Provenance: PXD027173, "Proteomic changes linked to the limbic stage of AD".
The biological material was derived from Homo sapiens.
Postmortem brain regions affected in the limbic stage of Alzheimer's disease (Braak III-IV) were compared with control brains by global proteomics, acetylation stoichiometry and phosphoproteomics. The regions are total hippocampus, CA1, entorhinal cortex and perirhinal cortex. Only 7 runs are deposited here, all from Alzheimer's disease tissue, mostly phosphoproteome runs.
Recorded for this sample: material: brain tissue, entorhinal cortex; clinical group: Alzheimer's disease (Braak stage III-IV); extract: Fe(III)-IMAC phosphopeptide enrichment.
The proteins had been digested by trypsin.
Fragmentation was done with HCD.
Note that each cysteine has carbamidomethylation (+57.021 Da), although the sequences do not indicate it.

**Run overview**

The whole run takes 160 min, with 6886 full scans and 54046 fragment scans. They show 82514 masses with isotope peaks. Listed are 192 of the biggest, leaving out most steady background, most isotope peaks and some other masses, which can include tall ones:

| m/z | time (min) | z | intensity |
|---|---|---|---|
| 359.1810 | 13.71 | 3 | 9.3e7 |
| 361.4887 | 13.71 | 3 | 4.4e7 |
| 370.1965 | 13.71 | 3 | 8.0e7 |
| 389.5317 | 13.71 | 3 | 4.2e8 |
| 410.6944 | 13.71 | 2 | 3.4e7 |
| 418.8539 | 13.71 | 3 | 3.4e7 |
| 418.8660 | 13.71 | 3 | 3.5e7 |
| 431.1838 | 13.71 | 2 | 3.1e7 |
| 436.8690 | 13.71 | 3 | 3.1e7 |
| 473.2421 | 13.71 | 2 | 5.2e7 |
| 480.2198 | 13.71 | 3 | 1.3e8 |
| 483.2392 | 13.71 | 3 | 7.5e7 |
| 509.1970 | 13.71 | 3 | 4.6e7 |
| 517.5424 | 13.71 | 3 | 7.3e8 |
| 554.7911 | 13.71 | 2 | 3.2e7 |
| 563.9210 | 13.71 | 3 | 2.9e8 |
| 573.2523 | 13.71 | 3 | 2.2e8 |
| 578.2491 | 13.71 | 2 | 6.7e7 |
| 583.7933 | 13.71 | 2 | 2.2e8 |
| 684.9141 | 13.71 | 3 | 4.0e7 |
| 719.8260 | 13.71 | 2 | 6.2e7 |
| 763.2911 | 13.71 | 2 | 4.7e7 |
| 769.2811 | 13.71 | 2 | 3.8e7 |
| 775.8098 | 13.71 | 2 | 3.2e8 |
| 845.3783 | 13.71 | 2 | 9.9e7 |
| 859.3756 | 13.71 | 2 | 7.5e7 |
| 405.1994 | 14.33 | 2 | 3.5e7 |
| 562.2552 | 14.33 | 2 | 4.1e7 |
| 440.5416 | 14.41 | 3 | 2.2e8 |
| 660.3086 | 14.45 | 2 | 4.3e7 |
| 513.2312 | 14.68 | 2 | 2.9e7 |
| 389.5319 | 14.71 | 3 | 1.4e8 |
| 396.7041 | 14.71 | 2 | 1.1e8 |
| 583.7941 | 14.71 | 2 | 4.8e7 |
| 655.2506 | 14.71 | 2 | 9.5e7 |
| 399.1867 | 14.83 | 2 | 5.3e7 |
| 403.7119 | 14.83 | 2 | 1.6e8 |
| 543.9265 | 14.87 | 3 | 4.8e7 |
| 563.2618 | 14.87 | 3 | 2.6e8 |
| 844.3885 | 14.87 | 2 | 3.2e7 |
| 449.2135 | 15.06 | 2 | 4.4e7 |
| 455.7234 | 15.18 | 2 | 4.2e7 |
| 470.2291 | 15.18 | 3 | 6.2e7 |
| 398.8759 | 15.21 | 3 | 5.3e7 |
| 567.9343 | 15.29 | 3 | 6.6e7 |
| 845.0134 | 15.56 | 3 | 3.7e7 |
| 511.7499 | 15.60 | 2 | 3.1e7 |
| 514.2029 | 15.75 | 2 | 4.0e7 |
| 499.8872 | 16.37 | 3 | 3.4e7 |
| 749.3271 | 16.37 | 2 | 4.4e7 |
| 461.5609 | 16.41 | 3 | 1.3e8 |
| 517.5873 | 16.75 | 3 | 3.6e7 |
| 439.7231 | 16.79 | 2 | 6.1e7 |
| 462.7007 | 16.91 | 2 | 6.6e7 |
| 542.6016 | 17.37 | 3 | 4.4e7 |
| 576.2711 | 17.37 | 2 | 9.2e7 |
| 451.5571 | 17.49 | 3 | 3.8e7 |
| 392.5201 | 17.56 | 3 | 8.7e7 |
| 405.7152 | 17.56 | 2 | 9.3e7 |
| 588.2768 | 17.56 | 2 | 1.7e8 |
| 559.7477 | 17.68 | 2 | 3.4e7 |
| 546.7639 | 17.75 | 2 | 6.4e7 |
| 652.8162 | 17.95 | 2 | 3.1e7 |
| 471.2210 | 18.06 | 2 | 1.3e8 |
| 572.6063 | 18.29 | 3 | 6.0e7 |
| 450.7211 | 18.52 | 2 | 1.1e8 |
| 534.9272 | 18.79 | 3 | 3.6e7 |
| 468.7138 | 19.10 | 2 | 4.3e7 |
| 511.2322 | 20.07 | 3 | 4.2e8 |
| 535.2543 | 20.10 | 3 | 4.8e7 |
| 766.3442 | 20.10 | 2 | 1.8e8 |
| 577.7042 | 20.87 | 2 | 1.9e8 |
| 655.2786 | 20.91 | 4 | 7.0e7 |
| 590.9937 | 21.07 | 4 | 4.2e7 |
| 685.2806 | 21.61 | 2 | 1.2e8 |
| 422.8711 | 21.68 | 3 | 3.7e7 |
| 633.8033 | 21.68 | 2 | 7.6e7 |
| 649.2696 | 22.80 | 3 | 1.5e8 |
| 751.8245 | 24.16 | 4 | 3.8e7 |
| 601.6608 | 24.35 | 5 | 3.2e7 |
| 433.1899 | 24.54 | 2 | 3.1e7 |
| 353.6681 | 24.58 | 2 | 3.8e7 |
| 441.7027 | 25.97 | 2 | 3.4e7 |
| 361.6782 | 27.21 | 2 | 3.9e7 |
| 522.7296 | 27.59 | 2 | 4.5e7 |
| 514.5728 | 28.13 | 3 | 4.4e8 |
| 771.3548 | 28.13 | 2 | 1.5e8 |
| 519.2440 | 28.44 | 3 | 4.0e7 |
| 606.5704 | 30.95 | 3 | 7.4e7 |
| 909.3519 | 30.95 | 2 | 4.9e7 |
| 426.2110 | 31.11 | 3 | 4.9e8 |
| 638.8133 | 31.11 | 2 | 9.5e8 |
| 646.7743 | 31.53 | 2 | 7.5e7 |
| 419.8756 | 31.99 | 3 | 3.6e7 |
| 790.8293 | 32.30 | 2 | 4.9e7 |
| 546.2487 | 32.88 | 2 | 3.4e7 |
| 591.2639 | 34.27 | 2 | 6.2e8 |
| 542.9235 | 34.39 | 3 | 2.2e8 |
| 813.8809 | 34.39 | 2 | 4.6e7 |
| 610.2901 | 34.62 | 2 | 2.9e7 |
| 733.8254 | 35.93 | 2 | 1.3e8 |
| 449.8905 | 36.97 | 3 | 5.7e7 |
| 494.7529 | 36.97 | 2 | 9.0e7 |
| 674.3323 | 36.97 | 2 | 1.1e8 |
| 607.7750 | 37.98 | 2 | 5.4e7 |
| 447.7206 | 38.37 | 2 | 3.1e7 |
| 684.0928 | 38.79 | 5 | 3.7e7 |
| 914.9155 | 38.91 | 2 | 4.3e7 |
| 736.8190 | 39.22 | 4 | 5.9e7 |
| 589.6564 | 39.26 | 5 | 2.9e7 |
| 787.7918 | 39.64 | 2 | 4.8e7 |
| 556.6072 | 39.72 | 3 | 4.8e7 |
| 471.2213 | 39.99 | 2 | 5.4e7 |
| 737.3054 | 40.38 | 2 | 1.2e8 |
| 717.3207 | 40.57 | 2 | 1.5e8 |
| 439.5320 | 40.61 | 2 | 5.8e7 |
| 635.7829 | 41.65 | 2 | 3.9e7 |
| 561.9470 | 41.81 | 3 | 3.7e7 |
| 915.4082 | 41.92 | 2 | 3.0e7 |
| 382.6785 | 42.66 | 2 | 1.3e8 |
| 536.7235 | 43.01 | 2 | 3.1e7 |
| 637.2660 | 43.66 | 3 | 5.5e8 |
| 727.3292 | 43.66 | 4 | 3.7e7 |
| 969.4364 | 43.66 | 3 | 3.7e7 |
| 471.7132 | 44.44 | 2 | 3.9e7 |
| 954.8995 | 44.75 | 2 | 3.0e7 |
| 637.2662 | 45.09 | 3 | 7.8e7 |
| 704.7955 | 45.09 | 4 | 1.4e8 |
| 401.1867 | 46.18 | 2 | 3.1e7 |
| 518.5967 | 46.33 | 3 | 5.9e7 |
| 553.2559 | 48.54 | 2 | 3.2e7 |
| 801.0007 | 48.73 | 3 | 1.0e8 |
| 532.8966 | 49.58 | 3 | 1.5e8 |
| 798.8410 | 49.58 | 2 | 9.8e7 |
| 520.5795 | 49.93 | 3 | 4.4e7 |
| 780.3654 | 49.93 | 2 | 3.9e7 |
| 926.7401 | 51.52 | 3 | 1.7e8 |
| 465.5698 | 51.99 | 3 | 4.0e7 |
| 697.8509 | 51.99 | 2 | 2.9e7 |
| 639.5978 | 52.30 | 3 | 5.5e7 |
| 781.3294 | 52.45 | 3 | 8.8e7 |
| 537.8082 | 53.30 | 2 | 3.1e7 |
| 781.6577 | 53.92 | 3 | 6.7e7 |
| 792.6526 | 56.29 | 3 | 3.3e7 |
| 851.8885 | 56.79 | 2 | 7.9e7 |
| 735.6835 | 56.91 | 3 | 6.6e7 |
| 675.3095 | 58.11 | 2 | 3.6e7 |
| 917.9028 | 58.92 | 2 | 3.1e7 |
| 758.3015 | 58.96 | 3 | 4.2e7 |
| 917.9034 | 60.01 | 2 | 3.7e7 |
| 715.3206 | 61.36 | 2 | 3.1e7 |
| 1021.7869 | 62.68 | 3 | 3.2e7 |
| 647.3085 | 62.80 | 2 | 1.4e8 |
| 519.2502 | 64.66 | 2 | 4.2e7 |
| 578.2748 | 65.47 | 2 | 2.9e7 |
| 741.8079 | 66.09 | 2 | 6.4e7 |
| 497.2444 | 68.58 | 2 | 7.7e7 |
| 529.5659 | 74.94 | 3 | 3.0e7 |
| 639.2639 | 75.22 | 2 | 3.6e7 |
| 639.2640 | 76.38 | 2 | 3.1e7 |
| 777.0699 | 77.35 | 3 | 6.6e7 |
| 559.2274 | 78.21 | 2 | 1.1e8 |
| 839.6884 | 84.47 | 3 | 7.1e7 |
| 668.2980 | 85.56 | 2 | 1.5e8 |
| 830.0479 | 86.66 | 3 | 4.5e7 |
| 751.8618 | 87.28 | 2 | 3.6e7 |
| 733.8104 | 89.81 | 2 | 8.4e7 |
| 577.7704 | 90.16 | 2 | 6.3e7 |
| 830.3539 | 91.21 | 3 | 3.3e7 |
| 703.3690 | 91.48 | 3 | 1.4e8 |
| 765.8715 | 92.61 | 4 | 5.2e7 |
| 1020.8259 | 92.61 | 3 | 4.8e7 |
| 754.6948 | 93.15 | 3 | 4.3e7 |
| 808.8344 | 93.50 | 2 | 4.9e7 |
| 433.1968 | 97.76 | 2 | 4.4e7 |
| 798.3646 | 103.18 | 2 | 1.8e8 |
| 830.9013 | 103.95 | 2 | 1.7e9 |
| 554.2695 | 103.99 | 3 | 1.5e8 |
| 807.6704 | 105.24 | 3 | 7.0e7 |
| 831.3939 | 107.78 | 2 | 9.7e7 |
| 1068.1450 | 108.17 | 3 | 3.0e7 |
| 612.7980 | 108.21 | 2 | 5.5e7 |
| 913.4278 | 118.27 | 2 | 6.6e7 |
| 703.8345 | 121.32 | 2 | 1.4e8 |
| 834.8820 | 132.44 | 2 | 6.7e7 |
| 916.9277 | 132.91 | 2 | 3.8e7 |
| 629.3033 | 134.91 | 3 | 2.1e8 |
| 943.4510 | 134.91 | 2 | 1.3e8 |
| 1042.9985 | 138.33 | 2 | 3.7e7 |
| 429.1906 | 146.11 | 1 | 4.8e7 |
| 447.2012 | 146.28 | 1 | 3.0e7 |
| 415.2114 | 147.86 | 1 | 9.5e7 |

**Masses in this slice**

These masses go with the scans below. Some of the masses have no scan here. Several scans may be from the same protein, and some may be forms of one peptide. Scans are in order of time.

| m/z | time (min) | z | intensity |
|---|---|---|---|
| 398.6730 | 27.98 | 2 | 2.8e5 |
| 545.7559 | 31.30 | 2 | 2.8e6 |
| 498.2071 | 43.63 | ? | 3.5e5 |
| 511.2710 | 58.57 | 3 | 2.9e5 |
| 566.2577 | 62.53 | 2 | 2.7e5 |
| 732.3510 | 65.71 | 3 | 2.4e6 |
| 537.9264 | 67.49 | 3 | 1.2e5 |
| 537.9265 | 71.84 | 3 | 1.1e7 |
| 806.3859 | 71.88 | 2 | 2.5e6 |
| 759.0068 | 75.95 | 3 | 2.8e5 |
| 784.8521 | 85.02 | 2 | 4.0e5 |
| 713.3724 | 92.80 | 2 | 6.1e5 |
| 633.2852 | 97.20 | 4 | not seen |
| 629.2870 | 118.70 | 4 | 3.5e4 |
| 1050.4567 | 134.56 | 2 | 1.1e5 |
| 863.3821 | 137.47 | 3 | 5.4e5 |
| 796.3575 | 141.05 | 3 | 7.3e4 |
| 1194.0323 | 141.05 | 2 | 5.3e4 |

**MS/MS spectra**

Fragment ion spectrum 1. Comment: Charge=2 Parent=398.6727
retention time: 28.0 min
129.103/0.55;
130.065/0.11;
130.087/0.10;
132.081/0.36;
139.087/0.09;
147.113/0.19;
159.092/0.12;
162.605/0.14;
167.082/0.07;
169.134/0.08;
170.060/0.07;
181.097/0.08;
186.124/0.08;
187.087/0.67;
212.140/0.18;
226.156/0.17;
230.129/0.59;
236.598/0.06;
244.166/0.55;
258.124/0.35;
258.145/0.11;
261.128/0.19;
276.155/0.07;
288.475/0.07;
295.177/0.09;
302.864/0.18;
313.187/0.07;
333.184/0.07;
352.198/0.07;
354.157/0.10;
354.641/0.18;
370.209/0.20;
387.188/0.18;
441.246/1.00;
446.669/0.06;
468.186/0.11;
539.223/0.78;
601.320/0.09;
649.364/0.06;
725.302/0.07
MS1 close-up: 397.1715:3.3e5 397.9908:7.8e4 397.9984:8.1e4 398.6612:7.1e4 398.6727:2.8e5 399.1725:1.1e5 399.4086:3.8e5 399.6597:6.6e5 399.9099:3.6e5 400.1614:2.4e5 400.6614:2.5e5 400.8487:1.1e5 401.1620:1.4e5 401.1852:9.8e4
Identified fragments: y1-H2O at 129.103; y1-NH3 at 130.087; y1 at 147.113; imm W at 159.092; y2-H2O at 226.156; a2 at 230.129; y2 at 244.166; b2 at 258.124; y3-H3PO4 at 313.187; y6-NH3^2 at 354.641; y4-H3PO4 at 370.209; y5-H3PO4 at 441.246; y4 at 468.186; y5 at 539.223; y6 at 725.302
Top hit: AWAGS(ph)PK (almost certain)
Source protein: D-3-phosphoglycerate dehydrogenase (PHGDH, O43175)

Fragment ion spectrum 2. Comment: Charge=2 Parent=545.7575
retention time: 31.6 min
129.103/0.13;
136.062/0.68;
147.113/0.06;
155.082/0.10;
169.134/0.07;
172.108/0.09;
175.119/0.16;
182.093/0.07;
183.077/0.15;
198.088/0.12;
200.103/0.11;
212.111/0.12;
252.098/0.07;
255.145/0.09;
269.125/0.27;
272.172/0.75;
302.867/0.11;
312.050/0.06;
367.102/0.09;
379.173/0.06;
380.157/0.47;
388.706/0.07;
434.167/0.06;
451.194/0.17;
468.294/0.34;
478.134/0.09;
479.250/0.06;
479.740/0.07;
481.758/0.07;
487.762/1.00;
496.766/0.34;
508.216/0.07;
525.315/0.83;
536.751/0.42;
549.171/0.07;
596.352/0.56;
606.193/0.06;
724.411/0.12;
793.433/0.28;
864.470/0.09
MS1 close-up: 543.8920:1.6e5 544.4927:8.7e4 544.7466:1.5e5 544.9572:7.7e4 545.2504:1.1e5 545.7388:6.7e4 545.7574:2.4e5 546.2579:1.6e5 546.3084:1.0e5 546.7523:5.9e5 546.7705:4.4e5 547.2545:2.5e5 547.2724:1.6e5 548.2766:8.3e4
Identified fragments: internal GP at 155.082; a2 at 172.108; y1 at 175.119; b2-H2O at 182.093; b2-NH3 at 183.077; b2 at 200.103; y2-NH3 at 255.145; b3-H3PO4 at 269.125; y2 at 272.172; b3 at 367.102; y4 at 468.294; b4-NH3 at 478.134; precursor-H3PO4^2 at 496.766; y5 at 525.315; precursor-H2O^2 at 536.751; b5-NH3 at 549.171; y6 at 596.352; b6-NH3 at 606.193; y7 at 724.411; y8-H3PO4 at 793.433; y9-H3PO4 at 864.470
Top hit: QAS(ph)QAGPVPR (almost certain)
Source protein: Synapsin-1 (SYN1, P17600)

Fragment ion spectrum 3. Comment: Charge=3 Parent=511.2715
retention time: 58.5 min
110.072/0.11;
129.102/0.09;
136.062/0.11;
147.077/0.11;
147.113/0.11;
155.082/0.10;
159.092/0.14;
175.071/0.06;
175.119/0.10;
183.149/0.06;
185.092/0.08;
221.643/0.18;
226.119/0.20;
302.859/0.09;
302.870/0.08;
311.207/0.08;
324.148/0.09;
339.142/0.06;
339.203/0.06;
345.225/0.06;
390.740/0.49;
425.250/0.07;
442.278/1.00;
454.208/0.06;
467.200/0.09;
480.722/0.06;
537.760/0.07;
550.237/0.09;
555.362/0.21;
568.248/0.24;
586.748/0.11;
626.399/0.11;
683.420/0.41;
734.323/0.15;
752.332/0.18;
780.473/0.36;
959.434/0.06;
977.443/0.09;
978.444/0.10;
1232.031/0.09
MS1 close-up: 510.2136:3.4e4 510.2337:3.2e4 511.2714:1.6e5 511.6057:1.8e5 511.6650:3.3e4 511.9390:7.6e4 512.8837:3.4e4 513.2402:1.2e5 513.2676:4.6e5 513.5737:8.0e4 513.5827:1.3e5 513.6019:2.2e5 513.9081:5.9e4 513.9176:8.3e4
Identified fragments: imm H at 110.072; internal PG at 155.082; y1 at 175.119; internal PS at 185.092; y4^2 at 221.643; internal PGA at 226.119; b7-H2O^2 at 324.148; b4 at 339.142; internal PGAL at 339.203; y3 at 345.225; y8^2 at 390.740; y4-NH3 at 425.250; y4 at 442.278; b5 at 467.200; b6-H2O at 550.237; y5 at 555.362; b6 at 568.248; y6 at 626.399; y7 at 683.420; b8-H2O at 734.323; b8 at 752.332; y8 at 780.473; b11-H2O at 959.434; b11 at 977.443; b11 M+1 at 978.444
Top hit: GSHGQTPSPGALPLGR (almost certain)
Source protein: Synapsin-1 (SYN1, P17600)

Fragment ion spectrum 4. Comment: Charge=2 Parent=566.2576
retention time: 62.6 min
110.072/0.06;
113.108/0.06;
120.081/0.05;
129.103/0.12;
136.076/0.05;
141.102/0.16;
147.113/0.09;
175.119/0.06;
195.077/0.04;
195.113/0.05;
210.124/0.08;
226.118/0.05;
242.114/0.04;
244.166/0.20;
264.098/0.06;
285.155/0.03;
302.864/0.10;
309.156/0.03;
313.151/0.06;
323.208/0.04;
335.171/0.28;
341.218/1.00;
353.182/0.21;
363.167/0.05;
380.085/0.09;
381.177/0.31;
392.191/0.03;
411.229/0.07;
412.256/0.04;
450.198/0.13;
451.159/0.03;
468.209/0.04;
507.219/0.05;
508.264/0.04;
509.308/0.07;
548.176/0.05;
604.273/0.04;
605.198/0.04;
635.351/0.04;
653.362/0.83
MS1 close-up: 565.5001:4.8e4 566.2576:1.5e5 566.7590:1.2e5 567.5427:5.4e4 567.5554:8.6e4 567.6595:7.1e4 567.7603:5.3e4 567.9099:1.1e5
Identified fragments: y1-H2O at 129.103; y1 at 147.113; b2-H2O at 195.077; internal PP at 195.113; internal GPA at 226.118; internal SGP at 242.114; y2 at 244.166; internal SGPA at 313.151; y3-H2O at 323.208; y3 at 341.218; b3 at 380.085; b4-H3PO4 at 381.177; y9-H3PO4^2 at 411.229; y4 at 412.256; b5-H3PO4 at 468.209; y5 at 509.308; b5-H2O at 548.176; b6-H2O at 605.198; y7-H2O at 635.351; y7 at 653.362
Top hit: (pyro)-QTS(ph)VSGPAPPK (about even) or (pyro)-QT(ph)SVSGPAPPK (about even)
Source protein: Synapsin-1 (SYN1, P17600)

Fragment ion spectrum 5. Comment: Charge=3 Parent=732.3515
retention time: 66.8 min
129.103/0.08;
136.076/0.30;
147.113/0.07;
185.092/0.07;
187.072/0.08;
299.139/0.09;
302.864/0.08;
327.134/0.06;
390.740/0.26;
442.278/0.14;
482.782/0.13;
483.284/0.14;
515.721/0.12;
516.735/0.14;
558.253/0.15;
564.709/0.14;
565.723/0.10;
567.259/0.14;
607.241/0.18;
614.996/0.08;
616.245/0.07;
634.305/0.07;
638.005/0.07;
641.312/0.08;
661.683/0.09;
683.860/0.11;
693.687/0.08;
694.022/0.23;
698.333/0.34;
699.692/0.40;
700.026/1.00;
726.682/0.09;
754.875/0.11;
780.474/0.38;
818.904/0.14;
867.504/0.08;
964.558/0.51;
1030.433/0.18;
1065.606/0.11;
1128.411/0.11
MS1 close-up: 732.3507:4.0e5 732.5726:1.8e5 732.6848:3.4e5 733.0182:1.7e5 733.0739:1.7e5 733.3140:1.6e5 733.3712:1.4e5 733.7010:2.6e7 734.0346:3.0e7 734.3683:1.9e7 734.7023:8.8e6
Relative to scan 3, the neutral mass is about 663.24 Da heavier. Recurring here: that scan's y4, y8 and y8^2.
Identified fragments: internal PS at 185.092; b2 at 187.072; y8^2 at 390.740; y4 at 442.278; y10^2 at 482.782; y10^2 M+1 at 483.284; b11-H3PO4^2 at 516.735; b11^2 at 565.723; b12-H3PO4^2 at 567.259; b12-H2O^2 at 607.241; b12^2 at 616.245; precursor-H3PO4^3 at 699.692; precursor-NH3^3 at 726.682; y8 at 780.474; y9 at 867.504; y10 at 964.558; y11 at 1065.606
Top hit: DAS(ph)PGRGSHGQTPSPGALPLGR (more likely than not) or DASPGRGS(ph)HGQTPSPGALPLGR (less likely)
Source protein: Synapsin-1 (SYN1, P17600)

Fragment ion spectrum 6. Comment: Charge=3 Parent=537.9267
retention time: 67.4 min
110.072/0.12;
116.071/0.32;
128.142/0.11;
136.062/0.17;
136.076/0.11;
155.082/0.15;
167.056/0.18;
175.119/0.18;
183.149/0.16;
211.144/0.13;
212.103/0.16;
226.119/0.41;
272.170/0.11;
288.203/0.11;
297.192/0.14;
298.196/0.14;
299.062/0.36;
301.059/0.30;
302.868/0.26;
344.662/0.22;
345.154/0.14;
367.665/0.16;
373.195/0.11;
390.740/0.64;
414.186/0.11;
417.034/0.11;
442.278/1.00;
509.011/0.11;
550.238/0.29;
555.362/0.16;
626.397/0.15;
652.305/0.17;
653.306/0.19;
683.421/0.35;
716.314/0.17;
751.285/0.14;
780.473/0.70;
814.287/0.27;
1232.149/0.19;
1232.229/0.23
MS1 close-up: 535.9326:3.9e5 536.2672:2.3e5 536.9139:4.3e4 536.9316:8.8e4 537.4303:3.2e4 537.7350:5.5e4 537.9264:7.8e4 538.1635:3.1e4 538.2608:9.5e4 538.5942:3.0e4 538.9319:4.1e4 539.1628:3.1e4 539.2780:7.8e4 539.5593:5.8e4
Against scan 3, the neutral mass is about 79.97 Da heavier. The peaks in common include scan 3's y1, y4, y5, y6, y7, y8 and y8^2.
Identified fragments: imm H at 110.072; internal PG at 155.082; y1 at 175.119; internal LP-CO at 183.149; internal LP at 211.144; internal PGA at 226.119; b8-H3PO4^2 at 367.665; y8^2 at 390.740; y4 at 442.278; b6-H3PO4 at 550.238; y5 at 555.362; y6 at 626.397; y7 at 683.421; y8 at 780.473; b8-H2O at 814.287
Top hit: GSHGQT(ph)PSPGALPLGR (more likely than not) or GS(ph)HGQTPSPGALPLGR (less likely)
Source protein: Synapsin-1 (SYN1, P17600)

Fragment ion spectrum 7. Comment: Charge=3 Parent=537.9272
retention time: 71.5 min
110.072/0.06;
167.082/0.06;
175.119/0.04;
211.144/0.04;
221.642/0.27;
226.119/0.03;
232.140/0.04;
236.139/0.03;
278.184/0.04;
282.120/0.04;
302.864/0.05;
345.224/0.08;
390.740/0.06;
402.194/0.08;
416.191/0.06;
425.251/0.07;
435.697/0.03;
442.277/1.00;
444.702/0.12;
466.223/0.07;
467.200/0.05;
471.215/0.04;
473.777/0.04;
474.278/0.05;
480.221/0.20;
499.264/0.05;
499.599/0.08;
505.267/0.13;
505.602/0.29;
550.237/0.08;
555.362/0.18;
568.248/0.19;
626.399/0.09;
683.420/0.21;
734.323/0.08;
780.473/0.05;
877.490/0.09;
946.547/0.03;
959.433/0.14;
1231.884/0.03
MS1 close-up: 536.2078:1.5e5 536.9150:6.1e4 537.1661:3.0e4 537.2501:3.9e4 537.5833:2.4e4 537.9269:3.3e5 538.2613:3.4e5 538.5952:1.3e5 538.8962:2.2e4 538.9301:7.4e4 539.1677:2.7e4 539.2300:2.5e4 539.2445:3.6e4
Compared with scan 3, the neutral mass is about 79.97 Da heavier. The peaks in common include scan 3's y3, y4, y4^2, y5, y6, y7, y8 and y8^2.
Identified fragments: imm H at 110.072; y1 at 175.119; internal LP at 211.144; y4^2 at 221.642; internal PGA at 226.119; y2 at 232.140; y5^2 at 278.184; b3 at 282.120; y3 at 345.224; y8^2 at 390.740; b9-H3PO4^2 at 416.191; y4-NH3 at 425.251; y4 at 442.277; b10-H3PO4^2 at 444.702; b5 at 467.200; y10-H3PO4^2 at 473.777; y10-H3PO4^2 M+1 at 474.278; b11-H3PO4^2 at 480.221; precursor-H3PO4^3 at 505.267; b6-H2O at 550.237; y5 at 555.362; b6 at 568.248; y6 at 626.399; y7 at 683.420; b8-H3PO4 at 734.323; y8 at 780.473; y10-H3PO4 at 946.547; b11-H3PO4 at 959.433
Top hit: GSHGQTPS(ph)PGALPLGR (almost certain)
Source protein: Synapsin-1 (SYN1, P17600)

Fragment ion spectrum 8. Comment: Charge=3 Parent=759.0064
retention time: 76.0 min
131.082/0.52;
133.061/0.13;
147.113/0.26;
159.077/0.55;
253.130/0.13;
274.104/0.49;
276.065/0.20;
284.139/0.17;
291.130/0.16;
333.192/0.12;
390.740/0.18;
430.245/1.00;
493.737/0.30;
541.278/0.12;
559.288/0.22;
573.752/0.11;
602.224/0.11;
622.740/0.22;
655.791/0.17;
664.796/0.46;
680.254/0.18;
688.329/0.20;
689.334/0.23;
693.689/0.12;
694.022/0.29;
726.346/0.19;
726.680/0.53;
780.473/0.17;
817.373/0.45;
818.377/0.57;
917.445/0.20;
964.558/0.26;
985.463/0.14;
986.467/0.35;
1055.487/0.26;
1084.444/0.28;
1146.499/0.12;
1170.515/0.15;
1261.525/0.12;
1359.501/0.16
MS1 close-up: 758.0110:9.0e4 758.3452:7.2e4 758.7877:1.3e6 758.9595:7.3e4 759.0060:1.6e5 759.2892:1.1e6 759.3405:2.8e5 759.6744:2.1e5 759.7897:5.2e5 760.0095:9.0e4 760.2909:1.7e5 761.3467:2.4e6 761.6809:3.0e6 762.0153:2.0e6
Identified fragments: a2 at 159.077; b3 at 274.104; y8^2 at 390.740; precursor-H3PO4^3 at 726.346; y8 at 780.473; y10 at 964.558
Top hit: DASPGRGS(ph)HGQT(ph)PSPGALPLGR (about even) or DAS(ph)PGRGSHGQT(ph)PSPGALPLGR (less likely) or DAS(ph)PGRGS(ph)HGQTPSPGALPLGR (less likely)
Source protein: Synapsin-1 (SYN1, P17600), if the peptide is right

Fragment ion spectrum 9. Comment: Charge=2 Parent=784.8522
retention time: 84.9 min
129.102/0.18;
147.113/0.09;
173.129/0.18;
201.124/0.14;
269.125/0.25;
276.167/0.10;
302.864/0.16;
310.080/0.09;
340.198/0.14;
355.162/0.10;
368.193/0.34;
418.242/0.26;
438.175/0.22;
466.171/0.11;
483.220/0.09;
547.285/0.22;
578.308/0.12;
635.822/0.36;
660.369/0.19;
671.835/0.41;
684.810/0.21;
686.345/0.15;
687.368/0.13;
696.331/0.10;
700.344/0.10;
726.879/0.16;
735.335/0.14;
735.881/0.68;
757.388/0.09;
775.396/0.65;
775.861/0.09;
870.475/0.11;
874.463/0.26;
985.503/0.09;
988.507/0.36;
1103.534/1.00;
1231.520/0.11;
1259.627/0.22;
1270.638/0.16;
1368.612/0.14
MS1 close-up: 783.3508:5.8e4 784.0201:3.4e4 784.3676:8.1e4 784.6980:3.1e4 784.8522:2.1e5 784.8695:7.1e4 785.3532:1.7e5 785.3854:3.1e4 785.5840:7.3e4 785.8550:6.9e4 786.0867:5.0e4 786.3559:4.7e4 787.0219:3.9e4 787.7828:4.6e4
Identified fragments: b4-H3PO4 at 269.125; y2 at 276.167; b3 at 310.080; b5-H3PO4 at 368.193; y4 at 418.242; a5 at 438.175; b5 at 466.171; b6-H3PO4 at 483.220; y5 at 547.285; y6 at 660.369; y13-H3PO4^2 at 671.835; b8-H3PO4 at 696.331; y14-H3PO4^2 at 700.344; y7-H2O at 757.388; y7 at 775.396; y8 at 874.463; y9 at 988.507; y10 at 1103.534; y12 at 1259.627
Top hit: AGT(ph)GVDNVDLEAATR (almost certain)
Source protein: D-3-phosphoglycerate dehydrogenase (PHGDH, O43175)

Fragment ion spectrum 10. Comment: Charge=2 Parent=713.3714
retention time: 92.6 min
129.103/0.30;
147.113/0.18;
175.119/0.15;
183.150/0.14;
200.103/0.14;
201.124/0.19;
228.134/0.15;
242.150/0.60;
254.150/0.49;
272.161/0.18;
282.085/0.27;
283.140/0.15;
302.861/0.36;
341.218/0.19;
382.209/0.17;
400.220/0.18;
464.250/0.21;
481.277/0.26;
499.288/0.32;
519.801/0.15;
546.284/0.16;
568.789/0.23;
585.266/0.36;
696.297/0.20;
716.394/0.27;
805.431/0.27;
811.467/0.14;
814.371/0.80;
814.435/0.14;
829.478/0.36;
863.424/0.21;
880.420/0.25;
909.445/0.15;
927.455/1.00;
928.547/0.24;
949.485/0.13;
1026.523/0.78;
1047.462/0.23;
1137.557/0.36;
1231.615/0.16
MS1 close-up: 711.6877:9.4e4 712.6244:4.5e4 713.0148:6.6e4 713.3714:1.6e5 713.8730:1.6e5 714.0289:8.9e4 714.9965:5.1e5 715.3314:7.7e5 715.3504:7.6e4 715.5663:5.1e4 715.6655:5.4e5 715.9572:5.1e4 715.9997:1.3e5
Identified fragments: y1-H2O at 129.103; y1 at 147.113; internal QV at 228.134; internal IQ at 242.150; b3-H2O at 254.150; b3 at 272.161; internal IQV at 341.218; b4-H2O at 382.209; b4 at 400.220; b5-H2O at 481.277; b5 at 499.288; y10-H2O^2 at 568.789; y5 at 585.266; y6-NH3 at 696.297; y7-H3PO4 at 716.394; y7 at 814.371; y8-H3PO4 at 829.478; y8-H2O at 909.445; y8 at 927.455; y9-H3PO4 at 928.547; y9 at 1026.523; y10-NH3 at 1137.557
Top hit: GTIQVITQGTS(ph)LK (more likely than not) or GTIQVITQGT(ph)SLK (less likely)
Source protein: D-3-phosphoglycerate dehydrogenase (PHGDH, O43175)

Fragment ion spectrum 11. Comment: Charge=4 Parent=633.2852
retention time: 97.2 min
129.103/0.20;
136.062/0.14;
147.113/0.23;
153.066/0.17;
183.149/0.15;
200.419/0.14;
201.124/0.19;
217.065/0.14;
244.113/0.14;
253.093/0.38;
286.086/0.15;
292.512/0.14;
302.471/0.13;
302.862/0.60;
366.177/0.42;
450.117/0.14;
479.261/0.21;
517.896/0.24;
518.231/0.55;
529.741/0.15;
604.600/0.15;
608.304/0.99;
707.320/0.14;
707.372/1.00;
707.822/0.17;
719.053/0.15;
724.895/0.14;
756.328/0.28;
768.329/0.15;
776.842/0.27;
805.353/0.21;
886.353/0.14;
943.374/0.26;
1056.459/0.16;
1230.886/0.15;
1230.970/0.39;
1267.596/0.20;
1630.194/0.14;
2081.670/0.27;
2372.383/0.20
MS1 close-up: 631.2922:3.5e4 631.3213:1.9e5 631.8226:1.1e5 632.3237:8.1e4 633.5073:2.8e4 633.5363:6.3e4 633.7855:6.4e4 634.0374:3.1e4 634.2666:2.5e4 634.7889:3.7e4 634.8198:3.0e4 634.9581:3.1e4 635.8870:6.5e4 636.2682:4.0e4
Identified fragments: y1-H2O at 129.103; y1 at 147.113; b2 at 253.093; b3 at 366.177; b4 at 479.261; b5 at 608.304; y12^2 at 707.320; b6 at 707.372; y12^2 M+1 at 707.822; y7 at 886.353; y8 at 943.374; y9 at 1056.459
Top hit: DHIIEVVGSS(ph)M(ox)PLIGDHQDEDK (about even) or DHIIEVVGS(ph)SM(ox)PLIGDHQDEDK (about even)
Source protein: Synapsin-1 (SYN1, P17600)

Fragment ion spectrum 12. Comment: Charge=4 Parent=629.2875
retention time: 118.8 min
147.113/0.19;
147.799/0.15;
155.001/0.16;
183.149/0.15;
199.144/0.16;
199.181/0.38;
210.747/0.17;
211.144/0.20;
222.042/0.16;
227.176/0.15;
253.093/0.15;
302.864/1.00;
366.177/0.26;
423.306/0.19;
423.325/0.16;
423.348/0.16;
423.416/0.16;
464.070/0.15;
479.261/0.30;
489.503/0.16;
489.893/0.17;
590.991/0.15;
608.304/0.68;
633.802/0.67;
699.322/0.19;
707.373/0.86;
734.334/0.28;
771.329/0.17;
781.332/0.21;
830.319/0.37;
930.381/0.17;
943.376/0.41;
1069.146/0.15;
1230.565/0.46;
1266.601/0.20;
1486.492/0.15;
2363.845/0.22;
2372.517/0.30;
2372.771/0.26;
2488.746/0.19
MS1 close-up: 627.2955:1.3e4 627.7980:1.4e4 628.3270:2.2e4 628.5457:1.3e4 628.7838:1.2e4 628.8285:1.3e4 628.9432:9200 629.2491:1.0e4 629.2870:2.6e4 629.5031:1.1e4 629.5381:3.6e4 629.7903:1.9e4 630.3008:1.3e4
Identified fragments: y1 at 147.113; internal PL-CO at 183.149; internal VV at 199.144; internal II-CO at 199.181; internal PL at 211.144; internal II at 227.176; b2 at 253.093; b3 at 366.177; b4 at 479.261; b5 at 608.304; y11^2 at 633.802; y12^2 at 699.322; b6 at 707.373; y6 at 771.329; y8 at 943.376; y11 at 1266.601
Top hit: DHIIEVVGS(ph)SMPLIGDHQDEDK (more likely than not) or DHIIEVVGSS(ph)MPLIGDHQDEDK (less likely)
Source protein: Synapsin-1 (SYN1, P17600)

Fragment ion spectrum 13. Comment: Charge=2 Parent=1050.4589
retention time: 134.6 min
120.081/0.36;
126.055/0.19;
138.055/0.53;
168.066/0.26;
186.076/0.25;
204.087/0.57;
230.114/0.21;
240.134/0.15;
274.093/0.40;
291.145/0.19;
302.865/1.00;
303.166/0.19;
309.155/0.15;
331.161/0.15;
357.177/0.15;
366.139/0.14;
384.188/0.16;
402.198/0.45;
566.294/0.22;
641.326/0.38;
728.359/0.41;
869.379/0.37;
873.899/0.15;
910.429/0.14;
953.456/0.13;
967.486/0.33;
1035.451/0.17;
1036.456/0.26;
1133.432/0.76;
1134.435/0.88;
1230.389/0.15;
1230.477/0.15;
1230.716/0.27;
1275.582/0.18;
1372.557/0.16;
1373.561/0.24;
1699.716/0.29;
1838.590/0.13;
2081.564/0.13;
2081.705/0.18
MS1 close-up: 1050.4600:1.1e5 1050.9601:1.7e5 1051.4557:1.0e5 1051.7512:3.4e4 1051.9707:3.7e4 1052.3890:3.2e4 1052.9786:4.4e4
Identified fragments: imm F at 120.081; internal AAS at 230.114; internal APA at 240.134; a4 at 303.166; b4 at 331.161; b5-H2O at 384.188; b5 at 402.198; b8 at 641.326; b9 at 728.359; y10 at 869.379; b12 at 967.486; y12-H3PO4 at 1035.451; y12 at 1133.432; y12 M+1 at 1134.435; y15 at 1372.557; y15 M+1 at 1373.561
Top hit: SSGVAPAASPAAPS(ph)PGSSGGGGFF (highly likely)
Source protein: Synapsin-1 (SYN1, P17600)

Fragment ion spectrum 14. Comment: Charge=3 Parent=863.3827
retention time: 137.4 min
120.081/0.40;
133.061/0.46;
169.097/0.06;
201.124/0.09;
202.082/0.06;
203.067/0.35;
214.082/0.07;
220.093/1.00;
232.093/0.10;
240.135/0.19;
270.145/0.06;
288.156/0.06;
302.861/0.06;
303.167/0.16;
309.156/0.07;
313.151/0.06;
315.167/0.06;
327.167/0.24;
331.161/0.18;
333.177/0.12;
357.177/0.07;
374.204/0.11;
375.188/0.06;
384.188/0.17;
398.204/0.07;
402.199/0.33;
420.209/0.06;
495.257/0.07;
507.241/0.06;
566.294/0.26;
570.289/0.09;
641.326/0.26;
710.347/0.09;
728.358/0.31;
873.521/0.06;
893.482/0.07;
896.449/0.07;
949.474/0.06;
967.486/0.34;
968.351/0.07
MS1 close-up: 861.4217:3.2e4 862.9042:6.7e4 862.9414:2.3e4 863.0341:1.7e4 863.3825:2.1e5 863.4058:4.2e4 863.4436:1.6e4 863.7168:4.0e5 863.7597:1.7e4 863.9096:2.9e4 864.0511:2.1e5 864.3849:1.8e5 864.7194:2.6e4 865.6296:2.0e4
Relative to scan 13, the neutral mass is about 488.22 Da heavier. Recurring here: that scan's b4, b5, b8, b9 and b12.
Identified fragments: imm F at 120.081; y1 at 133.061; internal AP at 169.097; internal SL at 201.124; y2-H2O at 202.082; y2-NH3 at 203.067; b3-H2O at 214.082; y2 at 220.093; b3 at 232.093; internal APA at 240.135; internal SSL-H2O at 270.145; internal SSL at 288.156; a4 at 303.167; b4-H2O at 313.151; y3-H2O at 315.167; internal PAAS at 327.167; b4 at 331.161; y3 at 333.177; a5 at 374.204; internal SSLS at 375.188; b5-H2O at 384.188; b5 at 402.199; y4 at 420.209; internal PAASPA at 495.257; y5 at 507.241; b7 at 570.289; b8 at 641.326; b9-H2O at 710.347; b9 at 728.358; b11 at 896.449; b12-H2O at 949.474; b12 at 967.486
Top hit: SSGVAPAASPAAPS(ph)PGSSGGGGFFSSLSN (about even) or SSGVAPAASPAAPSPGSS(ph)GGGGFFSSLSN (less likely) or SSGVAPAASPAAPSPGS(ph)SGGGGFFSSLSN (less likely)
Source protein: Synapsin-1 (SYN1, P17600)

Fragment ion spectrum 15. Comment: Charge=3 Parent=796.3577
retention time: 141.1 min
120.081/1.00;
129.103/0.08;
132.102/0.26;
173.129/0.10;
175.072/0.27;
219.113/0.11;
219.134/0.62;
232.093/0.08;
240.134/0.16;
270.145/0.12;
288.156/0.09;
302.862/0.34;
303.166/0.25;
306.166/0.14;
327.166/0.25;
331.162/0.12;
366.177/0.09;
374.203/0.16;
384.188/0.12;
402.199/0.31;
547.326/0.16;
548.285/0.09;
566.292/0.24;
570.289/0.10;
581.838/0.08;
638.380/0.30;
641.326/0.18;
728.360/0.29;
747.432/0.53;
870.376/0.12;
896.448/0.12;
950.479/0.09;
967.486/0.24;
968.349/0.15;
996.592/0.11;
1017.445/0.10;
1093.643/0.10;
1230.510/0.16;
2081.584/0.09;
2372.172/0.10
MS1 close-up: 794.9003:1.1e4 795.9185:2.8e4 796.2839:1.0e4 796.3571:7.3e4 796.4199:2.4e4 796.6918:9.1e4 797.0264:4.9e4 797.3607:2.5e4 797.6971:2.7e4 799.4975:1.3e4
Against scan 13, this peptide measures about 287.15 Da heavier. Recurring here: scan 13's b4, b5, b8, b9 and b12.
Identified fragments: imm F at 120.081; y1 at 132.102; b2 at 175.072; y2 at 219.134; b3 at 232.093; internal APA at 240.134; y3-H2O at 288.156; a4 at 303.166; y3 at 306.166; internal PAAS at 327.166; b4 at 331.162; a5 at 374.203; b5-H2O at 384.188; b5 at 402.199; b7 at 570.289; b8 at 641.326; b9 at 728.360; b11 at 896.448; b12 at 967.486
Top hit: SSGVAPAASPAAPS(ph)PGSSGGGGFFSSL (about even) or SSGVAPAASPAAPSPGSS(ph)GGGGFFSSL (less likely) or SSGVAPAASPAAPSPGS(ph)SGGGGFFSSL (less likely)
Source protein: Synapsin-1 (SYN1, P17600)

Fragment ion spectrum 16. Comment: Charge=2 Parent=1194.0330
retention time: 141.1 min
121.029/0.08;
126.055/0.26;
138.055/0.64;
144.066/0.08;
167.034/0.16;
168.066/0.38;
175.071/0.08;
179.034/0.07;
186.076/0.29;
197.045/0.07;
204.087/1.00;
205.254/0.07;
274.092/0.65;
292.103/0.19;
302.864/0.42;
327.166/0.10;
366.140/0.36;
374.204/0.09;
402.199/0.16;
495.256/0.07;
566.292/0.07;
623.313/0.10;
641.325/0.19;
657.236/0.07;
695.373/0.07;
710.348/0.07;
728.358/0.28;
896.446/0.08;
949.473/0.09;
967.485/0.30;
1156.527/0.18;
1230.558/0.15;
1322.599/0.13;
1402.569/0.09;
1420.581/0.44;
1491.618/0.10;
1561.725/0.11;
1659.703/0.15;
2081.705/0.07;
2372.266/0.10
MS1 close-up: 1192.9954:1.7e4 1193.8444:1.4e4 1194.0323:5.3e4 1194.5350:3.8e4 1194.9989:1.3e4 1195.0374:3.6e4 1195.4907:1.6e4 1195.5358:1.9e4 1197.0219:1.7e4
Compared with scan 13, the neutral mass is about 287.15 Da heavier. Recurring here: scan 13's b5, b8, b9 and b12. Moved by the same mass: scan 13's y10 to 1156.527 (y13 here), y12 to 1420.581 (y15 here), y15 to 1659.703 (y18 here).
Identified fragments: b2 at 175.071; internal PAAS at 327.166; a5 at 374.204; b5 at 402.199; internal PAASPA at 495.256; b8-H2O at 623.313; b8 at 641.325; b9-H2O at 710.348; b9 at 728.358; b11 at 896.446; b12-H2O at 949.473; b12 at 967.485; y13 at 1156.527; y15-H3PO4 at 1322.599; y15-H2O at 1402.569; y15 at 1420.581; y16 at 1491.618; y18-H3PO4 at 1561.725; y18 at 1659.703
Top hit: SSGVAPAASPAAPS(ph)PGSSGGGGFFSSL (more likely than not) or SSGVAPAASPAAPSPGSSGGGGFFS(ph)SL (less likely)
Source protein: Synapsin-1 (SYN1, P17600)

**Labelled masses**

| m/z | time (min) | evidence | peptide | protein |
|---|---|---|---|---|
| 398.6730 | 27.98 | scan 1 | AWAGS(ph)PK | PHGDH |
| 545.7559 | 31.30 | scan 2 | QAS(ph)QAGPVPR | SYN1 |
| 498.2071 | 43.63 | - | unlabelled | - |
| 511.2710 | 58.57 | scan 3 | GSHGQTPSPGALPLGR | SYN1 |
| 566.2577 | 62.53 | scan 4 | (pyro)-QTS(ph)VSGPAPPK (site uncertain) | SYN1 |
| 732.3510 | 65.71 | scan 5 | DAS(ph)PGRGSHGQTPSPGALPLGR (site uncertain) | SYN1 |
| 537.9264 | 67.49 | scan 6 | GSHGQT(ph)PSPGALPLGR (site uncertain) | SYN1 |
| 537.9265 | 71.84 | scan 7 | GSHGQTPS(ph)PGALPLGR | SYN1 |
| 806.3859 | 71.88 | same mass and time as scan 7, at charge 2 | GSHGQTPS(ph)PGALPLGR | SYN1 |
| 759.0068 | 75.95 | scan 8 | DASPGRGS(ph)HGQT(ph)PSPGALPLGR (only a guess) | SYN1, if the peptide is right |
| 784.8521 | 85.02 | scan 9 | AGT(ph)GVDNVDLEAATR | PHGDH |
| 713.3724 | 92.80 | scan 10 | GTIQVITQGTS(ph)LK (site uncertain) | PHGDH |
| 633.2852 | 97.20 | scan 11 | DHIIEVVGSS(ph)M(ox)PLIGDHQDEDK (site uncertain) | SYN1 |
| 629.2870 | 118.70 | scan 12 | DHIIEVVGS(ph)SMPLIGDHQDEDK (site uncertain) | SYN1 |
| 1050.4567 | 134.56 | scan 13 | SSGVAPAASPAAPS(ph)PGSSGGGGFF | SYN1 |
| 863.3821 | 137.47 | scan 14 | SSGVAPAASPAAPS(ph)PGSSGGGGFFSSLSN (site uncertain) | SYN1 |
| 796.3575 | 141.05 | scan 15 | SSGVAPAASPAAPS(ph)PGSSGGGGFFSSL (site uncertain) | SYN1 |
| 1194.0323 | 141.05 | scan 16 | SSGVAPAASPAAPS(ph)PGSSGGGGFFSSL (site uncertain) | SYN1 |

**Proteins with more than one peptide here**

- Scans 1, 9 and 10: 3 peptides of D-3-phosphoglycerate dehydrogenase (PHGDH, O43175). These scans cover residues 76-90 and 345-364 of its 533 residues.
- Scans 2, 3, 4, 5, 6, 7, 11, 12, 13, 14, 15 and 16: 8 peptides of Synapsin-1 (SYN1, P17600). These scans cover residues 54-82, 382-403, 425-446, 566-576 and 603-612 of its 705 residues. Scan 8 may belong here too.